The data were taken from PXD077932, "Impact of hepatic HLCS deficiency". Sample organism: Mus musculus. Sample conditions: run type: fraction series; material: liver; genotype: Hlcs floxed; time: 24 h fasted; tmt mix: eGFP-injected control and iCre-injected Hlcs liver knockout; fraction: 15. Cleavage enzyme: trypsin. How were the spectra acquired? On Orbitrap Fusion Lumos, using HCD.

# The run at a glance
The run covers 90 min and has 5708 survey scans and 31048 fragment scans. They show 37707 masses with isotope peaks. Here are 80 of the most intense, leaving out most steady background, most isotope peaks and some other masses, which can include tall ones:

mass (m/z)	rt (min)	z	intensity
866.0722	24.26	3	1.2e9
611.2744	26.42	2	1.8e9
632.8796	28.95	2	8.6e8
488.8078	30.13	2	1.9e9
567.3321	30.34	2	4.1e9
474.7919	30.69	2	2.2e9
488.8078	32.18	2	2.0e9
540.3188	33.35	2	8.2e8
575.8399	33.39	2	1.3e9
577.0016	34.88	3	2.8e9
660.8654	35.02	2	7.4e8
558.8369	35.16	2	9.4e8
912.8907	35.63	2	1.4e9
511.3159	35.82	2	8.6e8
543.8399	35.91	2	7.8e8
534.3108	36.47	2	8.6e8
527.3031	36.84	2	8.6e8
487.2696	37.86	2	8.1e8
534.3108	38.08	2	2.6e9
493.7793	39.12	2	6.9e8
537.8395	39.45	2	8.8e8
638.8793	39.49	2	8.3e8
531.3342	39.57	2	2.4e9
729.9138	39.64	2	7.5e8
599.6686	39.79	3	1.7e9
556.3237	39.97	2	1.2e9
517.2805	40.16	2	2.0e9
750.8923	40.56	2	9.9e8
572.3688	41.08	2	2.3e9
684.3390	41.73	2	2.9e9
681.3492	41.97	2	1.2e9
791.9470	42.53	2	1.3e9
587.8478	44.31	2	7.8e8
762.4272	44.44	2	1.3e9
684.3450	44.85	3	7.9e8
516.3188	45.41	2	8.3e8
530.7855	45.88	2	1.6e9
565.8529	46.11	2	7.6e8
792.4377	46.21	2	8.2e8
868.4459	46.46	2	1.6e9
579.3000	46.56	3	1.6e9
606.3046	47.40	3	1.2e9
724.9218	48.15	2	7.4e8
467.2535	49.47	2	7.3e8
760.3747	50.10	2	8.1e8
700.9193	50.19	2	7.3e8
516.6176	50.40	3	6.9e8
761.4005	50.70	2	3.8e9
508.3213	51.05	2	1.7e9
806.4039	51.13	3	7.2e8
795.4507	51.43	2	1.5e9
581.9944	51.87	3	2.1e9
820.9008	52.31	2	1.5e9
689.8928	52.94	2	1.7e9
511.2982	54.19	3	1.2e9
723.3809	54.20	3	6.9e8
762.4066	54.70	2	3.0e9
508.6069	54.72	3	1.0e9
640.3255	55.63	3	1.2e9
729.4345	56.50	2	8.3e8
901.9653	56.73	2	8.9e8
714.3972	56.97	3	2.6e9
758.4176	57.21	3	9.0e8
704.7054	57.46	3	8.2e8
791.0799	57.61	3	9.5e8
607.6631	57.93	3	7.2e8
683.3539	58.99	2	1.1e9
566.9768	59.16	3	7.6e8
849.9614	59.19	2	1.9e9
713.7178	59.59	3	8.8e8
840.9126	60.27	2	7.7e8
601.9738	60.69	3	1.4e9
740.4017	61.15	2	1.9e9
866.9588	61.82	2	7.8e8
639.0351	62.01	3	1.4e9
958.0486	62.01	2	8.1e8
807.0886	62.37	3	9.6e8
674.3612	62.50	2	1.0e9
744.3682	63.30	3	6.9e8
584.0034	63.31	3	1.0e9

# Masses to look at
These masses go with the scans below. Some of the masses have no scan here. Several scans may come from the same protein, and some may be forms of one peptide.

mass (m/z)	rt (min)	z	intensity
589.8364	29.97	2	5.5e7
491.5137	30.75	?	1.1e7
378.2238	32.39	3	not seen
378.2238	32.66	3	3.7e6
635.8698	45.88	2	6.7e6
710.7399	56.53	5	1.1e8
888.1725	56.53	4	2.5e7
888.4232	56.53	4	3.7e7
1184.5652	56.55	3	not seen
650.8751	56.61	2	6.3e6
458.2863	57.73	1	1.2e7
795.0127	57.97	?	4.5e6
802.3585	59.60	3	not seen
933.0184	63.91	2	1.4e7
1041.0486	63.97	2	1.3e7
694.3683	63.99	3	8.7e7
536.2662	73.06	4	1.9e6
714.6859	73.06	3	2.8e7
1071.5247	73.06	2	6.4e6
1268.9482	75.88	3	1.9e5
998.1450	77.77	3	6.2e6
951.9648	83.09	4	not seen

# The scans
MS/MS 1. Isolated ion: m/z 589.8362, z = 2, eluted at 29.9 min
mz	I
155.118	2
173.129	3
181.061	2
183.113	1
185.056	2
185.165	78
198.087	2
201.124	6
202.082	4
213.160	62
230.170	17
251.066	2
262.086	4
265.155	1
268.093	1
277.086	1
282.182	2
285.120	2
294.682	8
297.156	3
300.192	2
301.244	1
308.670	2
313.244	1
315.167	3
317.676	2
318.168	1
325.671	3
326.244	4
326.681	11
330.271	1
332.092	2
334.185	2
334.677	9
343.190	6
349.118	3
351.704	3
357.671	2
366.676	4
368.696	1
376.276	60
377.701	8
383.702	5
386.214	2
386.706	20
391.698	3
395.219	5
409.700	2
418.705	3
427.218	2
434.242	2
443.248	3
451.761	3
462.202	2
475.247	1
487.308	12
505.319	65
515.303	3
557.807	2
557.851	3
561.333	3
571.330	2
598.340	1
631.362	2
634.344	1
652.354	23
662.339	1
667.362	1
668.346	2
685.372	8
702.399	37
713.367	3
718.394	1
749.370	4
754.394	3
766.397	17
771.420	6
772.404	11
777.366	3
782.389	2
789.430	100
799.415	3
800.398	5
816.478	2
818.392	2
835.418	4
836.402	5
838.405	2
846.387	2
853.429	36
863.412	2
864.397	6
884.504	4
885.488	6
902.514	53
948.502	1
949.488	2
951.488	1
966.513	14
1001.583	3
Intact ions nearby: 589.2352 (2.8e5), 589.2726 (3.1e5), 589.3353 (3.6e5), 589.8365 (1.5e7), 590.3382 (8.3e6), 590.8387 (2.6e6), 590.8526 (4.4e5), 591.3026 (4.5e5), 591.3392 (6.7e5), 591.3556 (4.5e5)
Interpreted peaks: 173.129 [LS-CO internal]; 183.113 [LS-H2O internal]; 185.165 [a2]; 201.124 [LS internal]; 202.082 [SN internal]; 213.160 [b2]; 230.170 [tag ion]; 262.086 [NM[Oxidation] internal]; 277.086 [M[Oxidation]E internal]; 282.182 [VLS-H2O internal]; 297.156 [LSN-H2O internal]; 300.192 [VLS internal]; 315.167 [LSN internal]; 326.244 [b3]; 349.118 [SNM[Oxidation] internal]; 351.704 [y4-CH4SO²⁺]; 376.276 [y1]; 383.702 [y4²⁺]; 395.219 [y5-CH4SO²⁺]; 418.705 [y5-NH3²⁺]; 427.218 [y5²⁺]; 462.202 [LSNM[Oxidation] internal]; 475.247 [y6-NH3²⁺]; 487.308 [y2-H2O]; 505.319 [y2]; 634.344 [y3-H2O]; 652.354 [y3]; 702.399 [y4-CH4SO]; 749.370 [y4-NH3]; 766.397 [y4]; 789.430 [y5-CH4SO]; 835.418 [y5-H2O]; 836.402 [y5-NH3]; 853.429 [y5]; 902.514 [y6-CH4SO]; 948.502 [y6-H2O]; 949.488 [y6-NH3]; 966.513 [y6]; 1001.583 [y7-CH4SO]
Hits: {"IVLSNM[Oxidation]EK[TMT6plex]": "very high, 99%"}

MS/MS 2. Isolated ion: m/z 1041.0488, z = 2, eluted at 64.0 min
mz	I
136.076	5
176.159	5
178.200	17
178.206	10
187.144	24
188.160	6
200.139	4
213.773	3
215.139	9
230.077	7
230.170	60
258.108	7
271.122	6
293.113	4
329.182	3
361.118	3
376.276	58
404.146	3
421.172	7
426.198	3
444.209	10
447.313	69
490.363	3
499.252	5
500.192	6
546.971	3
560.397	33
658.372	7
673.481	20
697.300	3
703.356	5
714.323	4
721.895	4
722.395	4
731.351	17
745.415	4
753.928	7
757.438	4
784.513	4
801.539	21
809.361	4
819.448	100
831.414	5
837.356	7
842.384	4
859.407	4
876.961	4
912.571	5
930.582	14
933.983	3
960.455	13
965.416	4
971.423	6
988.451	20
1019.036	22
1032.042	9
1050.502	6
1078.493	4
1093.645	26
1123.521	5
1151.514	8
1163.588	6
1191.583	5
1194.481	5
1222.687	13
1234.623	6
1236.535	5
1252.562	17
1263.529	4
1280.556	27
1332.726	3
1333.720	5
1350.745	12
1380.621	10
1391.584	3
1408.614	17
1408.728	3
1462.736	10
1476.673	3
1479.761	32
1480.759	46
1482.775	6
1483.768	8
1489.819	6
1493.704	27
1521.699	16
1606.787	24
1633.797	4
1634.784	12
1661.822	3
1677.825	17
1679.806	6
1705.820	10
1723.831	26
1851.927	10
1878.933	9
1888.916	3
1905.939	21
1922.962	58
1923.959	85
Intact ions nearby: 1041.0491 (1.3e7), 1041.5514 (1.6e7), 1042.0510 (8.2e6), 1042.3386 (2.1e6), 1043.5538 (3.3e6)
Interpreted peaks: 136.076 [imm Y]; 187.144 [a2]; 215.139 [b2]; 230.077 [ND internal]; 230.170 [tag ion]; 258.108 [QE internal]; 293.113 [EY internal]; 329.182 [b3]; 361.118 [NDM internal]; 376.276 [y1]; 421.172 [QEY internal]; 426.198 [b4-H2O]; 444.209 [b4]; 447.313 [y2]; 560.397 [y3]; 673.481 [y4]; 703.356 [a6]; 714.323 [b6-NH3]; 731.351 [b6]; 745.415 [y10-NH3²⁺]; 753.928 [y10²⁺]; 784.513 [y5-NH3]; 801.539 [y5]; 819.448 [y11²⁺]; 831.414 [a7]; 842.384 [b7-NH3]; 859.407 [b7]; 876.961 [y12²⁺]; 912.571 [y6-H2O]; 930.582 [y6]; 933.983 [y13²⁺]; 960.455 [a8]; 971.423 [b8-NH3]; 988.451 [b8]; 1032.042 [p-H2O²⁺]; 1093.645 [y7]; 1123.521 [a9]; 1151.514 [b9]; 1222.687 [y8]; 1252.562 [a10]; 1263.529 [b10-NH3]; 1280.556 [b10]; 1332.726 [y9-H2O]; 1333.720 [y9-NH3]; 1350.745 [y9]; 1380.621 [a11]; 1391.584 [b11-NH3]; 1408.614 [b11]; 1489.819 [y10-NH3]; 1493.704 [a12]; 1521.699 [b12]; 1606.787 [a13]; 1634.784 [b13]; 1677.825 [a14]; 1705.820 [b14]
Hits: {"TLNDMRQEYEQLIAK[TMT6plex]": "very high, 99%"}

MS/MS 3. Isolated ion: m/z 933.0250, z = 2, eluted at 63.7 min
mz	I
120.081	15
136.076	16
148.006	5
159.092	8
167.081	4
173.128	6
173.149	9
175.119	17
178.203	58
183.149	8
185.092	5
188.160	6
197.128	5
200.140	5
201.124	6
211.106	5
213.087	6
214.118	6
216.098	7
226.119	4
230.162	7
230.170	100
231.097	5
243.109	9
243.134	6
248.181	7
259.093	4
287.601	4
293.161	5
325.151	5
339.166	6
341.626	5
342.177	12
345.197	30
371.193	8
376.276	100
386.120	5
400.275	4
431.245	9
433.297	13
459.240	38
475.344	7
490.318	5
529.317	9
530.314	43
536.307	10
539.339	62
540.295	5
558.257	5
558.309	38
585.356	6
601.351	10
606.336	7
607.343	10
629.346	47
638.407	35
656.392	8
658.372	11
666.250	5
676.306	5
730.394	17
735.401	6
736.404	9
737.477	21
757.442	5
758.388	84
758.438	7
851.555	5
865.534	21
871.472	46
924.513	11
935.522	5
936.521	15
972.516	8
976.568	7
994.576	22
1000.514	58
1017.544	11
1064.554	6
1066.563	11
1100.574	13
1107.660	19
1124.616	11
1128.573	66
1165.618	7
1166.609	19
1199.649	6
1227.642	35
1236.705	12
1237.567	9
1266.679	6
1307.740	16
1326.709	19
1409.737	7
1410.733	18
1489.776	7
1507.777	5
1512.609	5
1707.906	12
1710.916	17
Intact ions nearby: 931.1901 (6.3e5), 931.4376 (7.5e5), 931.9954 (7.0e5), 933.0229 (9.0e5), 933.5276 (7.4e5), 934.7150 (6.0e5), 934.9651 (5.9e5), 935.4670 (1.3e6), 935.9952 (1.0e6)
Interpreted peaks: 136.076 [imm Y]; 214.118 [NV internal]; 230.170 [tag ion]; 243.134 [EL internal]; 345.197 [b1]; 371.193 [LEQ internal]; 376.276 [y1]; 431.245 [a2]; 459.240 [b2]; 530.314 [a3]; 539.339 [y2]; 540.295 [b3-H2O]; 558.309 [b3]; 601.351 [a4]; 629.346 [b4]; 638.407 [y3]; 730.394 [a5]; 737.477 [y4]; 758.388 [b5]; 865.534 [y5]; 871.472 [b6]; 924.513 [p-NH3²⁺]; 972.516 [a7]; 976.568 [y6-H2O]; 994.576 [y6]; 1000.514 [b7]; 1100.574 [a8]; 1107.660 [y7]; 1128.573 [b8]; 1199.649 [a9]; 1227.642 [b9]; 1236.705 [y8]; 1307.740 [y9]; 1326.709 [b10]; 1489.776 [b11]
Hits: {"[TMT6plex]-DNVAELEQVVYK[TMT6plex]": "very high, 99%"}

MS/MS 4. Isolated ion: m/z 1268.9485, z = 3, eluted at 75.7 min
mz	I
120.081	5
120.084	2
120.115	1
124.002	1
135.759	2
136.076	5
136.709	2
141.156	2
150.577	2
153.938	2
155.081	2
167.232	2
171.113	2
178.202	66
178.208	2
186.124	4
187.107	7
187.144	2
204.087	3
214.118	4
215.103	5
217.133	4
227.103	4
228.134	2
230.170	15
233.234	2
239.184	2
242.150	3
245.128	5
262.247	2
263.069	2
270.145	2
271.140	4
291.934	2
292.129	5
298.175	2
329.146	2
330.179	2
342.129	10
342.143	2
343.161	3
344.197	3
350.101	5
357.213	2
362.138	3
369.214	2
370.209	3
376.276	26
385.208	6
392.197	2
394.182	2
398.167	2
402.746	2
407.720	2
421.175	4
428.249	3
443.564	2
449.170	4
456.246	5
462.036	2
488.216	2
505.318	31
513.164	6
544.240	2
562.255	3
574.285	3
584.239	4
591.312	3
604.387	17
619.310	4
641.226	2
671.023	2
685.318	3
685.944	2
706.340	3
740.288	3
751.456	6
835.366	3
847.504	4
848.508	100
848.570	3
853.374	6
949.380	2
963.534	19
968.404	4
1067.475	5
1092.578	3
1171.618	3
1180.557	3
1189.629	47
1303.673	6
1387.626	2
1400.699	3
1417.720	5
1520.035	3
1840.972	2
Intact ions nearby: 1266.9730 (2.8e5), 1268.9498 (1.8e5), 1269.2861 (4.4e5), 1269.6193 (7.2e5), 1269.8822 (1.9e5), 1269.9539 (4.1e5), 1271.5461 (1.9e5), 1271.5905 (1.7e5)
Interpreted peaks: 120.081 [imm F]; 136.076 [imm Y]; 171.113 [LG internal]; 186.124 [VN-CO internal]; 187.107 [a2]; 214.118 [VN internal]; 215.103 [b2]; 217.133 [PF-CO internal]; 227.103 [PE internal]; 228.134 [LN internal]; 230.170 [tag ion]; 242.150 [LGA internal]; 245.128 [PF internal]; 263.069 [M[Oxidation]D internal]; 271.140 [GVN internal]; 292.129 [GAY internal]; 329.146 [NVD internal]; 342.129 [PED internal]; 344.197 [PFV internal]; 350.101 [SM[Oxidation]D internal]; 357.213 [a4]; 362.138 [M[Oxidation]DV internal]; 370.209 [GVNV internal]; 376.276 [y1]; 385.208 [b4]; 428.249 [a5]; 449.170 [SM[Oxidation]DV internal]; 456.246 [b5]; 505.318 [y2]; 513.164 [YSM[Oxidation]D internal]; 591.312 [a6]; 604.387 [y3]; 619.310 [b6]; 685.318 [PEDPFV internal]; 706.340 [b7]; 751.456 [y4]; 835.366 [b8-H2O]; 848.508 [y5]; 853.374 [b8]; 963.534 [y6]; 968.404 [b9]; 1067.475 [b10]; 1092.578 [y7]; 1171.618 [y8-H2O]; 1180.557 [b11]; 1189.629 [y8]; 1303.673 [y9]; 1400.699 [y10-NH3]; 1417.720 [y10]
Hits: {"DVLGAYSM[Oxidation]DVITSTSFGVNVDSLNNPEDPFVEK[TMT6plex]": "very high, 99%"}

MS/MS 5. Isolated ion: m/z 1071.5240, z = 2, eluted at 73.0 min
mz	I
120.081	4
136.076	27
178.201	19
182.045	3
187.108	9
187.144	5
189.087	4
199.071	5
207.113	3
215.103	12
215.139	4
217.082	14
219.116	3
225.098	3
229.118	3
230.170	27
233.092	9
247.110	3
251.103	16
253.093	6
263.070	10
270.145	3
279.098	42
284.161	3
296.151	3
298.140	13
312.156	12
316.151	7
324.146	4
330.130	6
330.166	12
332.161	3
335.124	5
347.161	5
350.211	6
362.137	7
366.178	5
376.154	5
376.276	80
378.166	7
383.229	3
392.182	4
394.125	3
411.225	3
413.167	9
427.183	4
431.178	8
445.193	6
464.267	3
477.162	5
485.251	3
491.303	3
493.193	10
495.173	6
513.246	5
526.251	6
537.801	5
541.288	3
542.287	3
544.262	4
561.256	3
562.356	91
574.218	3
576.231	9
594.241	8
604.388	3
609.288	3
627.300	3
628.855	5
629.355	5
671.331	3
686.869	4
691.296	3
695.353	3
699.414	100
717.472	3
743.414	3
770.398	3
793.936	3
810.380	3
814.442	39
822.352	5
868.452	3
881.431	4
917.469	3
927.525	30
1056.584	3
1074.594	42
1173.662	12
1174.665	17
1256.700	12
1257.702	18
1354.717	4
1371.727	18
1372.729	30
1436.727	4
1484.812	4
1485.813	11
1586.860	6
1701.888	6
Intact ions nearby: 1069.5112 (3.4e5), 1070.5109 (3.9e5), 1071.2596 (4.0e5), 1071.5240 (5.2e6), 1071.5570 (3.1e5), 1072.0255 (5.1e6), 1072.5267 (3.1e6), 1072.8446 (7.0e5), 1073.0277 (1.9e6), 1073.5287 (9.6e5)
Interpreted peaks: 120.081 [imm F]; 136.076 [imm Y]; 187.108 [DV-CO internal]; 187.144 [TL-CO internal]; 189.087 [DT-CO internal]; 199.071 [DT-H2O internal]; 215.103 [DV internal]; 215.139 [TL internal]; 217.082 [DT internal]; 219.116 [M[Oxidation]V-CO internal]; 225.098 [DH-CO internal]; 229.118 [LD internal]; 230.170 [tag ion]; 247.110 [M[Oxidation]V internal]; 251.103 [a2]; 253.093 [DH internal]; 263.070 [DM[Oxidation] internal]; 279.098 [b2]; 296.151 [HW-CO internal]; 298.140 [VDT-H2O internal]; 312.156 [DTL-H2O internal]; 316.151 [VDT internal]; 324.146 [HW internal]; 330.130 [DVD internal]; 330.166 [DTL internal]; 362.137 [DM[Oxidation]V internal]; 366.178 [LDH internal]; 376.154 [LDM[Oxidation] internal]; 376.276 [y1]; 378.166 [b3]; 431.178 [DVDT internal]; 445.193 [DTLD internal]; 493.193 [b4]; 513.246 [FLDH internal]; 562.356 [y2]; 576.231 [b5-H2O]; 594.241 [b5]; 699.414 [y3]; 814.442 [y4]; 822.352 [b7]; 927.525 [y5]; 1056.584 [y6-H2O]; 1074.594 [y6]; 1173.662 [y7]; 1256.700 [y8-CH4SO]; 1371.727 [y9-CH4SO]; 1484.812 [y10-CH4SO]
Hits: {"YDVDTLDM[Oxidation]VFLDHWK[TMT6plex]": "very high, 99%"}

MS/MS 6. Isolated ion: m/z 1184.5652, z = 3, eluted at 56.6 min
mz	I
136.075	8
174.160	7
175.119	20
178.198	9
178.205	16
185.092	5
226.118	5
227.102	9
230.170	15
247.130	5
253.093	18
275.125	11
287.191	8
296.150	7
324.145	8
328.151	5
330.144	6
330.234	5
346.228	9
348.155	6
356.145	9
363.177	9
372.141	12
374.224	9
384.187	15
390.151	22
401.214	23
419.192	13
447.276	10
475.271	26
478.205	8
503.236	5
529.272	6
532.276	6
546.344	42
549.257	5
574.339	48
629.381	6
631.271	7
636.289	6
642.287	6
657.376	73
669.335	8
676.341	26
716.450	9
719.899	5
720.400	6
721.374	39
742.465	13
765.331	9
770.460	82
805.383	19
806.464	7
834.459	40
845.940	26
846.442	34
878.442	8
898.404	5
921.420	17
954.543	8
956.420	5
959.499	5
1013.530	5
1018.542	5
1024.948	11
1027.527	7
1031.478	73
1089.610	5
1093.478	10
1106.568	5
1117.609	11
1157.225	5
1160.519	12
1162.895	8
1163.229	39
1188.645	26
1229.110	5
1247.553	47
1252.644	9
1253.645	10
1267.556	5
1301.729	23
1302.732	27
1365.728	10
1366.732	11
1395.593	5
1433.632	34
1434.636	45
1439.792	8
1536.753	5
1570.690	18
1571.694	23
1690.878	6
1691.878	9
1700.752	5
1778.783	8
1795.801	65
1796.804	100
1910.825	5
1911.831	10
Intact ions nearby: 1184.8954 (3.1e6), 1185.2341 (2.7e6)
Interpreted peaks: 136.075 [imm Y]; 175.119 [y1]; 230.170 [tag ion]; 287.191 [b1]; 330.144 [PSY-H2O internal]; 346.228 [a2]; 348.155 [PSY internal]; 356.145 [EPE internal]; 363.177 [PQH internal]; 374.224 [b2]; 384.187 [y3-NH3]; 390.151 [HHD internal]; 401.214 [y3]; 419.192 [PSYA internal]; 447.276 [a3]; 475.271 [b3]; 478.205 [HDPQ internal]; 503.236 [LHHD internal]; 529.272 [y4]; 532.276 [PSYAL internal]; 546.344 [a4]; 549.257 [PQHW internal]; 574.339 [b4]; 631.271 [PEEFQ internal]; 636.289 [PQHWS internal]; 657.376 [b5-CH4SO]; 669.335 [PSYALH internal]; 676.341 [y5]; 721.374 [b5]; 765.331 [PQHWSE internal]; 770.460 [b6-CH4SO]; 805.383 [y6]; 806.464 [a6]; 834.459 [b6]; 898.404 [y14²⁺]; 954.543 [b8-CH4SO]; 1018.542 [b8]; 1031.478 [y8]; 1117.609 [b9-CH4SO]; 1160.519 [y9]; 1188.645 [b10-CH4SO]; 1247.553 [y10]; 1252.644 [b10]; 1253.645 [b10 13C]; 1301.729 [b11-CH4SO]; 1302.732 [b11-CH4SO 13C]; 1365.728 [b11]; 1366.732 [b11 13C]; 1433.632 [y11]; 1434.636 [y11 13C]; 1570.690 [y12]; 1571.694 [y12 13C]; 1690.878 [b14-CH4SO]; 1691.878 [b14-CH4SO 13C]; 1778.783 [y14-NH3]; 1795.801 [y14]; 1796.804 [y14 13C]; 1910.825 [y15]; 1911.831 [y15 13C]
Hits: {"[TMT6plex]-GSTVM[Oxidation]IPSYALHHDPQHWSEPEEFQPER via the M+2 peak": "very high, 99%"}

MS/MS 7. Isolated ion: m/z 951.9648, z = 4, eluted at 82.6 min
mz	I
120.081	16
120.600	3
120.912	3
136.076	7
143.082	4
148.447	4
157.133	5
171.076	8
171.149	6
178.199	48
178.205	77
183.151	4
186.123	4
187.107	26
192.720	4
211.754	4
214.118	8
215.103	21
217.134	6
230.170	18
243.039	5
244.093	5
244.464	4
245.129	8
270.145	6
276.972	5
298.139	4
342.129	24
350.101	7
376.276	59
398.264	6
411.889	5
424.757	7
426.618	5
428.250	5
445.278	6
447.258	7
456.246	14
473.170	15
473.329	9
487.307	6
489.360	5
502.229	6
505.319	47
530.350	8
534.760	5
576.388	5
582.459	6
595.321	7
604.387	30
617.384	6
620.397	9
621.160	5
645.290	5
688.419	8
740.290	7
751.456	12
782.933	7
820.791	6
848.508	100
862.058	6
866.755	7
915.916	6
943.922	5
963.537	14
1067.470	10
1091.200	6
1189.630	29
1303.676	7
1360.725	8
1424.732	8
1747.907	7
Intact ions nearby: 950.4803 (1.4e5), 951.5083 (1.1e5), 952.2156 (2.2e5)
The same neutral mass as scan 4, at another charge, but 7 min later. The peaks in common include that scan's y1, y2, y3, y4, y5, y6, y8 and y9.
Interpreted peaks: 120.081 [imm F]; 136.076 [imm Y]; 186.123 [VN-CO internal]; 187.107 [a2]; 214.118 [VN internal]; 215.103 [b2]; 217.134 [PF-CO internal]; 230.170 [tag ion]; 245.129 [PF internal]; 342.129 [PED internal]; 350.101 [SM[Oxidation]D internal]; 376.276 [y1]; 424.757 [y5²⁺]; 428.250 [a5]; 456.246 [b5]; 487.307 [y2-H2O]; 505.319 [y2]; 595.321 [y8²⁺]; 604.387 [y3]; 751.456 [y4]; 848.508 [y5]; 963.537 [y6]; 1067.470 [b10]; 1189.630 [y8]; 1303.676 [y9]
Hits: {"DVLGAYSM[Oxidation]DVITSTSFGVNVDSLNNPEDPFVEK[TMT6plex]": "high, 90%"}

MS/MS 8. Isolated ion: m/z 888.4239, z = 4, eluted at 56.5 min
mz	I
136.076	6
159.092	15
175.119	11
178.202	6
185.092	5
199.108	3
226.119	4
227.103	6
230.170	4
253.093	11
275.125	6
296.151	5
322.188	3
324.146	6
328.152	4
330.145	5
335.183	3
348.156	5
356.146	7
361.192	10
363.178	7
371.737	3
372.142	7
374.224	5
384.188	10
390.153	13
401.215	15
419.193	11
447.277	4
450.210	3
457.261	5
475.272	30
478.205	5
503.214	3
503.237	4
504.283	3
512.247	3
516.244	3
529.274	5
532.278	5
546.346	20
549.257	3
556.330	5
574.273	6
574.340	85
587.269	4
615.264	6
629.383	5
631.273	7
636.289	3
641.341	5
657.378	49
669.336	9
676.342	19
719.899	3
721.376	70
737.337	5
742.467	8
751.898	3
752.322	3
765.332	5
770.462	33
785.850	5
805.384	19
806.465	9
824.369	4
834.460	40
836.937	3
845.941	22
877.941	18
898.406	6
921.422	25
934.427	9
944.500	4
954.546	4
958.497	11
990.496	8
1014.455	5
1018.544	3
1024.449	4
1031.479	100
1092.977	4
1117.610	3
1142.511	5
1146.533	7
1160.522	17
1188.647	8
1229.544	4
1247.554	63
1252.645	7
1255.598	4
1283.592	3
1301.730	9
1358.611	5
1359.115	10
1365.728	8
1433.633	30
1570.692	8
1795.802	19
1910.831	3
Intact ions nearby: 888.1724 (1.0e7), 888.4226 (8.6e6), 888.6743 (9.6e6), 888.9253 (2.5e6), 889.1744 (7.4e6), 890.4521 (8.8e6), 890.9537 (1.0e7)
Interpreted peaks: 136.076 [imm Y]; 159.092 [imm W]; 175.119 [y1]; 185.092 [PS internal]; 199.108 [EP-CO internal]; 226.119 [PQ internal]; 227.103 [EP internal]; 230.170 [tag ion]; 253.093 [HD internal]; 275.125 [HH internal]; 296.151 [HW-CO internal]; 322.188 [ALH internal]; 324.146 [HW internal]; 330.145 [TVM[Oxidation]-H2O internal]; 348.156 [TVM[Oxidation] internal]; 356.146 [EPE internal]; 363.178 [PQH internal]; 374.224 [b2]; 384.188 [y3-NH3]; 390.153 [HHD internal]; 401.215 [y3]; 419.193 [PSYA internal]; 447.277 [a3]; 457.261 [b3-H2O]; 475.272 [b3]; 478.205 [HDPQ internal]; 503.214 [PEEF internal]; 503.237 [LHHD internal]; 512.247 [y4-NH3]; 516.244 [y8²⁺]; 529.274 [y4]; 532.278 [PSYAL internal]; 546.346 [a4]; 549.257 [PQHW internal]; 556.330 [b4-H2O]; 574.340 [b4]; 631.273 [PEEFQ internal]; 636.289 [PQHWS internal]; 657.378 [b5-CH4SO]; 669.336 [PSYALH internal]; 676.342 [y5]; 721.376 [b5]; 751.898 [b12²⁺]; 765.332 [PQHWSE internal]; 770.462 [b6-CH4SO]; 785.850 [y12²⁺]; 805.384 [y6]; 806.465 [a6]; 834.460 [b6]; 877.941 [b14²⁺]; 898.406 [y14²⁺]; 934.427 [y7]; 954.546 [b8-CH4SO]; 990.496 [b16²⁺]; 1014.455 [y8-NH3]; 1018.544 [b8]; 1024.449 [y16²⁺]; 1031.479 [y8]; 1092.977 [y17²⁺]; 1117.610 [b9-CH4SO]; 1142.511 [y9-H2O]; 1160.522 [y9]; 1188.647 [b10-CH4SO]; 1229.544 [y10-H2O]; 1247.554 [y10]; 1252.645 [b10]; 1301.730 [b11-CH4SO]; 1358.611 [y22²⁺]; 1359.115 [y22²⁺ 13C]; 1365.728 [b11]; 1433.633 [y11]; 1570.692 [y12]; 1795.802 [y14]; 1910.831 [y15]
Hits: {"[TMT6plex]-GSTVM[Oxidation]IPSYALHHDPQHWSEPEEFQPER via the M+1 peak": "very high, 99%"}

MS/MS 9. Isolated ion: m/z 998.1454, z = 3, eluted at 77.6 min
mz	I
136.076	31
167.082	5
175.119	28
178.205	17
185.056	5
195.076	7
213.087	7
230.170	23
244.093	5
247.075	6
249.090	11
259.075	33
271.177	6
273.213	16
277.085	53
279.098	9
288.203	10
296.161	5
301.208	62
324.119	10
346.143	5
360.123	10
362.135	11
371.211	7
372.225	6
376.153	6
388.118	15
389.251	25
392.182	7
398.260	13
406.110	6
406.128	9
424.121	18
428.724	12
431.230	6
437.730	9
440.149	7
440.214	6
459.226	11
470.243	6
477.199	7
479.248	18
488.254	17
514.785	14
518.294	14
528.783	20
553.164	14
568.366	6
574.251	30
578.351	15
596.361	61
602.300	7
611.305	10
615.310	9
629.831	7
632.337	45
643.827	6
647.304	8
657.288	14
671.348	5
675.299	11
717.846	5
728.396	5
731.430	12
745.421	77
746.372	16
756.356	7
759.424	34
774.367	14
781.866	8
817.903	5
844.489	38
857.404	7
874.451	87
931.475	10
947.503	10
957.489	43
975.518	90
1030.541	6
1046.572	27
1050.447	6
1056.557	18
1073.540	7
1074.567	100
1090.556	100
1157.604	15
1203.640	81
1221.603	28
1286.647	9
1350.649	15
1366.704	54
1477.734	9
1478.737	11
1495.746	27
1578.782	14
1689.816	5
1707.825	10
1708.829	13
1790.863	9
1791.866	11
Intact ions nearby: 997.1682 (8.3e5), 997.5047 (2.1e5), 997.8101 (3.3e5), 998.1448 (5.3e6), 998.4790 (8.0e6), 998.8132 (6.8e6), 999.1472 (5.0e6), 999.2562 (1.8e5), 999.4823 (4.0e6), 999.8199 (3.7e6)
Interpreted peaks: 136.076 [imm Y]; 175.119 [y1]; 230.170 [tag ion]; 244.093 [NE internal]; 247.075 [DM internal]; 249.090 [M[Oxidation]E-CO internal]; 259.075 [M[Oxidation]E-H2O internal]; 271.177 [y2-NH3]; 273.213 [a1]; 277.085 [M[Oxidation]E internal]; 279.098 [YD internal]; 288.203 [y2]; 296.161 [PPT internal]; 301.208 [b1]; 346.143 [DMV internal]; 372.225 [y3-NH3]; 376.153 [VM[Oxidation]E internal]; 388.118 [EM[Oxidation]E-H2O internal]; 389.251 [y3]; 392.182 [YLD internal]; 398.260 [b2]; 406.110 [M[Oxidation]EM[Oxidation]-H2O internal]; 406.128 [EM[Oxidation]E internal]; 424.121 [M[Oxidation]EM[Oxidation] internal]; 440.149 [M[Oxidation]EY internal]; 459.226 [PPTY internal]; 477.199 [PTYD internal]; 518.294 [y4]; 553.164 [M[Oxidation]EM[Oxidation]E internal]; 568.366 [a4]; 574.251 [PPTYD internal]; 578.351 [b4-H2O]; 596.361 [b4]; 615.310 [y5-NH3]; 632.337 [y5]; 675.299 [PPTYDT internal]; 728.396 [y6-NH3]; 731.430 [a5]; 745.421 [y6]; 759.424 [b5]; 844.489 [y7]; 874.451 [b6]; 957.489 [b7-H2O]; 1046.572 [a8]; 1056.557 [b8-H2O]; 1074.567 [b8]; 1090.556 [y9]; 1157.604 [b9-CH4SO]; 1203.640 [y10]; 1221.603 [b9]; 1286.647 [b10-CH4SO]; 1350.649 [b10]; 1366.704 [y11]; 1477.734 [y12-H2O]; 1478.737 [y12-H2O 13C]; 1495.746 [y12]; 1578.782 [y13-CH4SO]; 1707.825 [y14-CH4SO]; 1708.829 [y14-CH4SO 13C]
Hits: {"[TMT6plex]-APPTYDTVM[Oxidation]EM[Oxidation]EYLDMVLNETLR": "very high, 99%"}

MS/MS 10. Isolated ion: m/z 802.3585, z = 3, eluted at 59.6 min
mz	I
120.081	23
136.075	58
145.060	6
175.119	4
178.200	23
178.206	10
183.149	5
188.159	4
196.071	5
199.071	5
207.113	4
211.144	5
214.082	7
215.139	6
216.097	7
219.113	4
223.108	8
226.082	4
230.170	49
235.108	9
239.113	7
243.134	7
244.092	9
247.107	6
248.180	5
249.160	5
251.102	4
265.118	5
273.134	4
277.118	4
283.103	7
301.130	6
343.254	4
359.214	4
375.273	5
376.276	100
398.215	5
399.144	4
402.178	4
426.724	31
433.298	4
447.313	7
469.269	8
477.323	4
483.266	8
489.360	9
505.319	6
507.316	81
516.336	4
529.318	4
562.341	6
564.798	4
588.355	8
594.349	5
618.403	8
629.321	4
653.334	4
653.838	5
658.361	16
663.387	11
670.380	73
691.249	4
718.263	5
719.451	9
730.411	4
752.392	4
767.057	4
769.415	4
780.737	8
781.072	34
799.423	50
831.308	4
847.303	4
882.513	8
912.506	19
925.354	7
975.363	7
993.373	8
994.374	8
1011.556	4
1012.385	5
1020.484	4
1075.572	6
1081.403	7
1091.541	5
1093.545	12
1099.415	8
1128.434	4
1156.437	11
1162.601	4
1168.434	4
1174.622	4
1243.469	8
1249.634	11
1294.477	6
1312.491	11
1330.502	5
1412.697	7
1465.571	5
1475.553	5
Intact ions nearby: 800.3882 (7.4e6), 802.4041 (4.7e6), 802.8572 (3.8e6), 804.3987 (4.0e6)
Interpreted peaks: 120.081 [imm F]; 136.075 [imm Y]; 145.060 [b2]; 207.113 [SF-CO internal]; 214.082 [b3-H2O]; 215.139 [LE-CO internal]; 223.108 [YS-CO internal]; 230.170 [tag ion]; 235.108 [SF internal]; 239.113 [TH internal]; 243.134 [LE internal]; 251.102 [YS internal]; 273.134 [HY-CO internal]; 277.118 [FE internal]; 301.130 [HY internal]; 376.276 [y1]; 399.144 [C[Carbamidomethyl]TH internal]; 402.178 [THY internal]; 507.316 [y2]; 670.380 [y3]; 799.423 [y4]; 912.506 [y5]; 975.363 [b9-H2O]; 993.373 [b9]; 994.374 [b9 13C]; 1075.572 [y6]; 1156.437 [b10]; 1162.601 [y7]; 1243.469 [b11]; 1249.634 [y8]; 1312.491 [b12-H2O]; 1330.502 [b12]; 1412.697 [y9]; 1475.553 [b13-H2O]
Hits: {"GSSSFEC[Carbamidomethyl]THYSSYLEYMK[TMT6plex]": "very high, 99%"}

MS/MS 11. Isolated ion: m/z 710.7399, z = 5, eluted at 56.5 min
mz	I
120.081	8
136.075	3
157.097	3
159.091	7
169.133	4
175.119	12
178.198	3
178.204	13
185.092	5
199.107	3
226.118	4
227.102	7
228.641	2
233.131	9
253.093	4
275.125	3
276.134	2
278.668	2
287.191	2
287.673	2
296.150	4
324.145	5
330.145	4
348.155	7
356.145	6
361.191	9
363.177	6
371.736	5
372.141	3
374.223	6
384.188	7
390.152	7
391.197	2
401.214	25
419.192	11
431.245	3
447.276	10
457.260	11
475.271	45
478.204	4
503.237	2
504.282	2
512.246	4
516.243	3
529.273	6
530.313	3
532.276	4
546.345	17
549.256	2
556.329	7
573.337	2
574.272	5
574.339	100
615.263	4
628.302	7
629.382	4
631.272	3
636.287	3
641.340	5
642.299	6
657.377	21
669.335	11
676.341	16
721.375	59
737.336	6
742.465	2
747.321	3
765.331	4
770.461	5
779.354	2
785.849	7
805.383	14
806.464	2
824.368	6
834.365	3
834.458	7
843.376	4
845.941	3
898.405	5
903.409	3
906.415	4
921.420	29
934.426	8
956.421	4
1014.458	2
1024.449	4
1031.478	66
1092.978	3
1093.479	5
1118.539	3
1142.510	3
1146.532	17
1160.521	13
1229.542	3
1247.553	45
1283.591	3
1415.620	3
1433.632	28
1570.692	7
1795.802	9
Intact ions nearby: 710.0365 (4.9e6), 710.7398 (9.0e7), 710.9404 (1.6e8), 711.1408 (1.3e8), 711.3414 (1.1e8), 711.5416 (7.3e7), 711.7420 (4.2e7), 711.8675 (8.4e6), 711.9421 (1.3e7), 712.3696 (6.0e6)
Interpreted peaks: 120.081 [imm F]; 136.075 [imm Y]; 157.097 [PS-CO internal]; 159.091 [imm W]; 175.119 [y1]; 185.092 [PS internal]; 199.107 [EP-CO internal]; 226.118 [PQ internal]; 227.102 [EP internal]; 253.093 [HD internal]; 275.125 [HH internal]; 276.134 [FQ internal]; 287.191 [b1]; 296.150 [HW-CO internal]; 324.145 [HW internal]; 330.145 [PSY-H2O internal]; 348.155 [PSY internal]; 356.145 [EPE internal]; 363.177 [PQH internal]; 374.223 [b2]; 384.188 [y3-NH3]; 390.152 [HHD internal]; 401.214 [y3]; 419.192 [PSYA internal]; 447.276 [a3]; 457.260 [b3-H2O]; 475.271 [b3]; 478.204 [HDPQ internal]; 503.237 [LHHD internal]; 512.246 [y4-NH3]; 516.243 [y8²⁺]; 529.273 [y4]; 532.276 [PSYAL internal]; 546.345 [a4]; 549.256 [PQHW internal]; 556.329 [b4-H2O]; 574.339 [b4]; 631.272 [PEEFQ internal]; 636.287 [PQHWS internal]; 657.377 [b5-CH4SO]; 669.335 [PSYALH internal]; 676.341 [y5]; 721.375 [b5]; 765.331 [PQHWSE internal]; 770.461 [b6-CH4SO]; 785.849 [y12²⁺]; 805.383 [y6]; 806.464 [a6]; 834.458 [b6]; 898.405 [y14²⁺]; 934.426 [y7]; 1014.458 [y8-NH3]; 1024.449 [y16²⁺]; 1031.478 [y8]; 1092.978 [y17²⁺]; 1093.479 [y17²⁺ 13C]; 1142.510 [y9-H2O]; 1160.521 [y9]; 1229.542 [y10-H2O]; 1247.553 [y10]; 1415.620 [y11-H2O]; 1433.632 [y11]; 1570.692 [y12]; 1795.802 [y14]
Hits: {"[TMT6plex]-GSTVM[Oxidation]IPSYALHHDPQHWSEPEEFQPER": "very high, 99%"}

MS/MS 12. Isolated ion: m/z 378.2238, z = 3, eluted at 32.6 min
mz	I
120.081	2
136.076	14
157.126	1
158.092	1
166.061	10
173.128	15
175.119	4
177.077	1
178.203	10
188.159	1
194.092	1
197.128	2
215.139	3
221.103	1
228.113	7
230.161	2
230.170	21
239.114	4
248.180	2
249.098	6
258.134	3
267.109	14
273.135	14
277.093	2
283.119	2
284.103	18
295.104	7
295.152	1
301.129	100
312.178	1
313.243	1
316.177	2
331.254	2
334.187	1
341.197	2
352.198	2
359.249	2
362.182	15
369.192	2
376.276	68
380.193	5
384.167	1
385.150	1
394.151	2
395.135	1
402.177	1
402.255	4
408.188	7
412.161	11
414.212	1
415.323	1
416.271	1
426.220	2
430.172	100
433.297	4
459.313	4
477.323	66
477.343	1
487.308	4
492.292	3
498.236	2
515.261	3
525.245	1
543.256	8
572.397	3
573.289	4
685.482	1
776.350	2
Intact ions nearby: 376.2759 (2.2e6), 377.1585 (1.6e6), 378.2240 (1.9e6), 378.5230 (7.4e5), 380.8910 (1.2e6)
Interpreted peaks: 136.076 [imm Y]; 197.128 [IT-H2O internal]; 215.139 [IT internal]; 230.161 [y2-H2O²⁺]; 230.170 [tag ion]; 239.114 [HE-CO internal]; 249.098 [HE-H2O internal]; 267.109 [HE internal]; 273.135 [a2]; 283.119 [b2-H2O]; 301.129 [b2]; 359.249 [y1-NH3]; 362.182 [HEL-H2O internal]; 376.276 [y1]; 380.193 [HEL internal]; 402.177 [a3]; 412.161 [b3-H2O]; 430.172 [b3]; 459.313 [y2-H2O]; 477.323 [y2]; 515.261 [a4]; 525.245 [b4-H2O]; 543.256 [b4]; 572.397 [y3-H2O]; 685.482 [y4-H2O]
Hits: {"YHELITK[TMT6plex]": "very high, 98%"}

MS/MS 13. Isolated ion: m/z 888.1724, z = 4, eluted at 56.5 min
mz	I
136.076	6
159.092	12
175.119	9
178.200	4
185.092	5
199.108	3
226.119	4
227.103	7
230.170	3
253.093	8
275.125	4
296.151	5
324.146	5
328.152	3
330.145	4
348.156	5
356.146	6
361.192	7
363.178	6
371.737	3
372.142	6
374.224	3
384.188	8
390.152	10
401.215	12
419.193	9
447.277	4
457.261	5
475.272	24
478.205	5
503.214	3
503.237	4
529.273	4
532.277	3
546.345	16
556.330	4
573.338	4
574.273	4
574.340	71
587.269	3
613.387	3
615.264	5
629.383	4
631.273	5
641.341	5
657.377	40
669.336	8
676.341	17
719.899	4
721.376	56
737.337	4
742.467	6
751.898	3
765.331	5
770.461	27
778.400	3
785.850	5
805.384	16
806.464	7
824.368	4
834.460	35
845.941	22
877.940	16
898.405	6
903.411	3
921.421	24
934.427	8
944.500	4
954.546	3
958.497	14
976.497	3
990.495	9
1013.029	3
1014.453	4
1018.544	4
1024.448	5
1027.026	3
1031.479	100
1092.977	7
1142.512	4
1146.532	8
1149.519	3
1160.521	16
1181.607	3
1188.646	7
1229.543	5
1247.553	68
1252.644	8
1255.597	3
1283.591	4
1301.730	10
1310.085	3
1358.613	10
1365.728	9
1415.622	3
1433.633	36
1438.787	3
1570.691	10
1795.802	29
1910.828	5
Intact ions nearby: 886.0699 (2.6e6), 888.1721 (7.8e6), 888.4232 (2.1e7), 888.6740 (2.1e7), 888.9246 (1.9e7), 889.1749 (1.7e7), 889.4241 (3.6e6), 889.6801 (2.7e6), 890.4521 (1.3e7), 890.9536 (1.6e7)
Same neutral mass as scan 11, in a different charge state and at about the same time. Recurring here: scan 11's y10, y11, y12, y12²⁺, y14, y14²⁺, y16²⁺ and y17²⁺.
Interpreted peaks: 136.076 [imm Y]; 159.092 [imm W]; 175.119 [y1]; 185.092 [PS internal]; 199.108 [EP-CO internal]; 226.119 [PQ internal]; 227.103 [EP internal]; 230.170 [tag ion]; 253.093 [HD internal]; 275.125 [HH internal]; 296.151 [HW-CO internal]; 324.146 [HW internal]; 348.156 [TVM[Oxidation] internal]; 356.146 [EPE internal]; 363.178 [PQH internal]; 374.224 [b2]; 384.188 [y3-NH3]; 390.152 [HHD internal]; 401.215 [y3]; 419.193 [PSYA internal]; 447.277 [a3]; 457.261 [b3-H2O]; 475.272 [b3]; 478.205 [HDPQ internal]; 503.214 [PEEF internal]; 503.237 [LHHD internal]; 529.273 [y4]; 532.277 [PSYAL internal]; 546.345 [a4]; 556.330 [b4-H2O]; 574.340 [b4]; 631.273 [PEEFQ internal]; 657.377 [b5-CH4SO]; 669.336 [PSYALH internal]; 676.341 [y5]; 721.376 [b5]; 751.898 [b12²⁺]; 765.331 [PQHWSE internal]; 770.461 [b6-CH4SO]; 785.850 [y12²⁺]; 805.384 [y6]; 806.464 [a6]; 834.460 [b6]; 877.940 [b14²⁺]; 898.405 [y14²⁺]; 934.427 [y7]; 954.546 [b8-CH4SO]; 990.495 [b16²⁺]; 1014.453 [y8-NH3]; 1018.544 [b8]; 1024.448 [y16²⁺]; 1031.479 [y8]; 1092.977 [y17²⁺]; 1142.512 [y9-H2O]; 1149.519 [y18²⁺]; 1160.521 [y9]; 1181.607 [b9]; 1188.646 [b10-CH4SO]; 1229.543 [y10-H2O]; 1247.553 [y10]; 1252.644 [b10]; 1301.730 [b11-CH4SO]; 1310.085 [y21²⁺]; 1358.613 [y22²⁺]; 1365.728 [b11]; 1415.622 [y11-H2O]; 1433.633 [y11]; 1438.787 [b12-CH4SO]; 1570.691 [y12]; 1795.802 [y14]; 1910.828 [y15]
Hits: {"[TMT6plex]-GSTVM[Oxidation]IPSYALHHDPQHWSEPEEFQPER": "very high, 99%"}

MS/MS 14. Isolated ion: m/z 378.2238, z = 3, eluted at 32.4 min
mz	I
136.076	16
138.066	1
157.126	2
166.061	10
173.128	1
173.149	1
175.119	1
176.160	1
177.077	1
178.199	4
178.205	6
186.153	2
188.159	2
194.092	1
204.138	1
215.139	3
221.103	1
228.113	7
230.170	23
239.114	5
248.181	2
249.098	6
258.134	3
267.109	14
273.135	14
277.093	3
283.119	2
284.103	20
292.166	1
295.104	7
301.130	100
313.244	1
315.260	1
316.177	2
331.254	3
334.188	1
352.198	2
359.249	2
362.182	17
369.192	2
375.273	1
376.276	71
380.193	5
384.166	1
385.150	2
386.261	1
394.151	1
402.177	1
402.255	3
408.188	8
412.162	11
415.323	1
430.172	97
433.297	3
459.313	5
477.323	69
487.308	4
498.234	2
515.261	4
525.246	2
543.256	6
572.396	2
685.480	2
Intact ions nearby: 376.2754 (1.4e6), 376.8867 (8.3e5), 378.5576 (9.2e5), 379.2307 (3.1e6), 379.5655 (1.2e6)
The same precursor as scan 12 and at about the same time. The peaks in common include that scan's b2, b3, b4, y1 and y2.
Interpreted peaks: 136.076 [imm Y]; 215.139 [IT internal]; 230.170 [tag ion]; 239.114 [HE-CO internal]; 249.098 [HE-H2O internal]; 267.109 [HE internal]; 273.135 [a2]; 283.119 [b2-H2O]; 301.130 [b2]; 359.249 [y1-NH3]; 362.182 [HEL-H2O internal]; 376.276 [y1]; 380.193 [HEL internal]; 402.177 [a3]; 412.162 [b3-H2O]; 430.172 [b3]; 459.313 [y2-H2O]; 477.323 [y2]; 515.261 [a4]; 525.246 [b4-H2O]; 543.256 [b4]; 572.396 [y3-H2O]; 685.480 [y4-H2O]
Hits: {"YHELITK[TMT6plex]": "very high, 98%"}

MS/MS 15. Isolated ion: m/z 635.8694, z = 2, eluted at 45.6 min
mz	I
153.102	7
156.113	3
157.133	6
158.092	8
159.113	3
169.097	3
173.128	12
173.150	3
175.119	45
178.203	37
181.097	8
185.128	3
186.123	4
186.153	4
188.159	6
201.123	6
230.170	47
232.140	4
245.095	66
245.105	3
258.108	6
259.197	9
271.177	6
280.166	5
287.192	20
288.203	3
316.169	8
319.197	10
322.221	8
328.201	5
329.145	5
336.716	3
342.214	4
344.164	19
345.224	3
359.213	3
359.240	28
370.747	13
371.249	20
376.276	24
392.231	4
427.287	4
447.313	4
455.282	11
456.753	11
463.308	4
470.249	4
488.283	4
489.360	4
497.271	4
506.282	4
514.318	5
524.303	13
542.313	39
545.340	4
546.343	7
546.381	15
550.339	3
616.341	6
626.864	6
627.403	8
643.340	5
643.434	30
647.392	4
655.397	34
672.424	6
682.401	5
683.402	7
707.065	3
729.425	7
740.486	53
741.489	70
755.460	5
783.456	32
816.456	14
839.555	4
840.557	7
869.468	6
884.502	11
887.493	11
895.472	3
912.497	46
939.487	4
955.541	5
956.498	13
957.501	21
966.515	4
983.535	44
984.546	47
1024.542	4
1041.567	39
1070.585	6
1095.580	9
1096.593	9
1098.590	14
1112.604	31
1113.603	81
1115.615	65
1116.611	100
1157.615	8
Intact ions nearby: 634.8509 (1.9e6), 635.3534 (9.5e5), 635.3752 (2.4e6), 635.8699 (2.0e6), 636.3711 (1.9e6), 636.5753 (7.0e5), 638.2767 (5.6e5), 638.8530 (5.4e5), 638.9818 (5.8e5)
Interpreted peaks: 158.092 [y1-NH3]; 175.119 [y1]; 230.170 [tag ion]; 259.197 [a1]; 271.177 [y2-NH3]; 287.192 [b1]; 288.203 [y2]; 329.145 [QEA internal]; 342.214 [y3-NH3]; 359.240 [y3]; 427.287 [a3]; 455.282 [b3]; 488.283 [y4]; 497.271 [PASLQ internal]; 514.318 [a4]; 524.303 [b4-H2O]; 542.313 [b4]; 616.341 [y5]; 626.864 [p-H2O²⁺]; 627.403 [a5]; 655.397 [b5]; 729.425 [y6]; 755.460 [a6]; 783.456 [b6]; 816.456 [y7]; 884.502 [a7]; 887.493 [y8]; 895.472 [b7-NH3]; 912.497 [b7]; 955.541 [a8]; 966.515 [b8-NH3]; 983.535 [b8]; 984.546 [y9]
Hits: {"[TMT6plex]-GPASLQEAIR": "very high, 99%"}

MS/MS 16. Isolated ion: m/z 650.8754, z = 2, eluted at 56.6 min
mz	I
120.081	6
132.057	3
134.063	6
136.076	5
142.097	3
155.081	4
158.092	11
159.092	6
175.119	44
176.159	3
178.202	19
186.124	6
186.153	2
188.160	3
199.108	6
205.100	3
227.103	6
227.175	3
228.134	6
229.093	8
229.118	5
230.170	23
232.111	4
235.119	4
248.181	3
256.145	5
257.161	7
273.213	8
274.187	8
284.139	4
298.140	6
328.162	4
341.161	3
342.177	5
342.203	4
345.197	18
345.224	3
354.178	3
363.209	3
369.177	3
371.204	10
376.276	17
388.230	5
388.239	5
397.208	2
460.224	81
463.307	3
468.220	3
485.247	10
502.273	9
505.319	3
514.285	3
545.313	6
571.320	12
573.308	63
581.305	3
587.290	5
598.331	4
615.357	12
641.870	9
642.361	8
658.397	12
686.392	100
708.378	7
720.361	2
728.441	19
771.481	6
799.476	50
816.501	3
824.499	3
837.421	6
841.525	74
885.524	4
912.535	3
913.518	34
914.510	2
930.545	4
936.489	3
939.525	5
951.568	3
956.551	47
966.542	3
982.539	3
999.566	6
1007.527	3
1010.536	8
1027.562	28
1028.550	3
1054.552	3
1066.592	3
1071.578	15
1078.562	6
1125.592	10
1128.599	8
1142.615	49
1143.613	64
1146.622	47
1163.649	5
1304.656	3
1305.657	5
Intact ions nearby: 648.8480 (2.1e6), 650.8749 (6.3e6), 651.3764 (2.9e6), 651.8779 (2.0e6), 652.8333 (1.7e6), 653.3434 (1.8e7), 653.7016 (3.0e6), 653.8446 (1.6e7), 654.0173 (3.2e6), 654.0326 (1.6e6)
Interpreted peaks: 158.092 [y1-NH3]; 175.119 [y1]; 227.175 [LL internal]; 228.134 [LN internal]; 229.093 [NN internal]; 229.118 [DL internal]; 230.170 [tag ion]; 257.161 [y2-NH3]; 274.187 [y2]; 328.162 [NNV internal]; 342.177 [LNN internal]; 342.203 [DLL internal]; 345.197 [b1]; 371.204 [y3-NH3]; 388.230 [y3]; 460.224 [b2]; 485.247 [y4-NH3]; 502.273 [y4]; 545.313 [a3]; 573.308 [b3]; 598.331 [y5-NH3]; 615.357 [y5]; 641.870 [p-H2O²⁺]; 642.361 [p-NH3²⁺]; 658.397 [a4]; 686.392 [b4]; 728.441 [y6]; 771.481 [a5]; 799.476 [b5]; 824.499 [y7-NH3]; 841.525 [y7]; 885.524 [a6]; 913.518 [b6]; 939.525 [y8-NH3]; 956.551 [y8]; 999.566 [a7]; 1010.536 [b7-NH3]; 1027.562 [b7]
Hits: {"[TMT6plex]-DDLLLNNVR": "very high, 99%"}

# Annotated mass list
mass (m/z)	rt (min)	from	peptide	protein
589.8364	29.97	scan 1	IVLSNM[Oxidation]EK[TMT6plex]	Impa1
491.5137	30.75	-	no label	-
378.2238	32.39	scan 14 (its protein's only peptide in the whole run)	YHELITK[TMT6plex]	Tbcel (rests on one peptide)
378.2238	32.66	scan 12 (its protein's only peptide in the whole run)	YHELITK[TMT6plex]	Tbcel (rests on one peptide)
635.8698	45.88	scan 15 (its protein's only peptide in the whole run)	[TMT6plex]-GPASLQEAIR	Ccdc51 (rests on one peptide)
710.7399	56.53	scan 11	[TMT6plex]-GSTVM[Oxidation]IPSYALHHDPQHWSEPEEFQPER	Cyp3a11
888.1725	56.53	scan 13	[TMT6plex]-GSTVM[Oxidation]IPSYALHHDPQHWSEPEEFQPER	Cyp3a11
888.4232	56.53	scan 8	[TMT6plex]-GSTVM[Oxidation]IPSYALHHDPQHWSEPEEFQPER via the M+1 peak	Cyp3a11
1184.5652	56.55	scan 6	[TMT6plex]-GSTVM[Oxidation]IPSYALHHDPQHWSEPEEFQPER via the M+2 peak	Cyp3a11
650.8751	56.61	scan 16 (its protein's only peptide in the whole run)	[TMT6plex]-DDLLLNNVR	Naxd (rests on one peptide)
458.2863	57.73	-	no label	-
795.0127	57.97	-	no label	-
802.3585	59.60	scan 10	GSSSFEC[Carbamidomethyl]THYSSYLEYMK[TMT6plex]	Comt
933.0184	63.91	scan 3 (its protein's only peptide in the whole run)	[TMT6plex]-DNVAELEQVVYK[TMT6plex]	Rigi (rests on one peptide)
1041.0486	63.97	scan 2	TLNDMRQEYEQLIAK[TMT6plex]	KRT9 of Homo sapiens (or a close relative), a contaminant
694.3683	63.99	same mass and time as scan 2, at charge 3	TLNDMRQEYEQLIAK[TMT6plex]	KRT9 of Homo sapiens (or a close relative), a contaminant
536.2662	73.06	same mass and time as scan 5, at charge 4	YDVDTLDM[Oxidation]VFLDHWK[TMT6plex]	Comt
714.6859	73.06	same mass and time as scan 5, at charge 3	YDVDTLDM[Oxidation]VFLDHWK[TMT6plex]	Comt
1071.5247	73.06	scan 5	YDVDTLDM[Oxidation]VFLDHWK[TMT6plex]	Comt
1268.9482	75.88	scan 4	DVLGAYSM[Oxidation]DVITSTSFGVNVDSLNNPEDPFVEK[TMT6plex]	Cyp3a11
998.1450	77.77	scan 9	[TMT6plex]-APPTYDTVM[Oxidation]EM[Oxidation]EYLDMVLNETLR	Cyp3a11 (or a close relative)
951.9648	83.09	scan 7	DVLGAYSM[Oxidation]DVITSTSFGVNVDSLNNPEDPFVEK[TMT6plex]	Cyp3a11

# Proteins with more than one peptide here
- Scans 4, 6, 7, 8, 9, 11 and 13: 3 peptides of Cytochrome P450 3A11 (Cyp3a11, Q64459). These scans cover residues 174-206, 344-366 and 392-419 of its 504 residues. 1 of the peptides could also come from a close relative.
- Scans 5 and 10: 2 peptides of Catechol O-methyltransferase (Comt, O88587). These scans cover residues 173-187 and 228-245 of its 265 residues.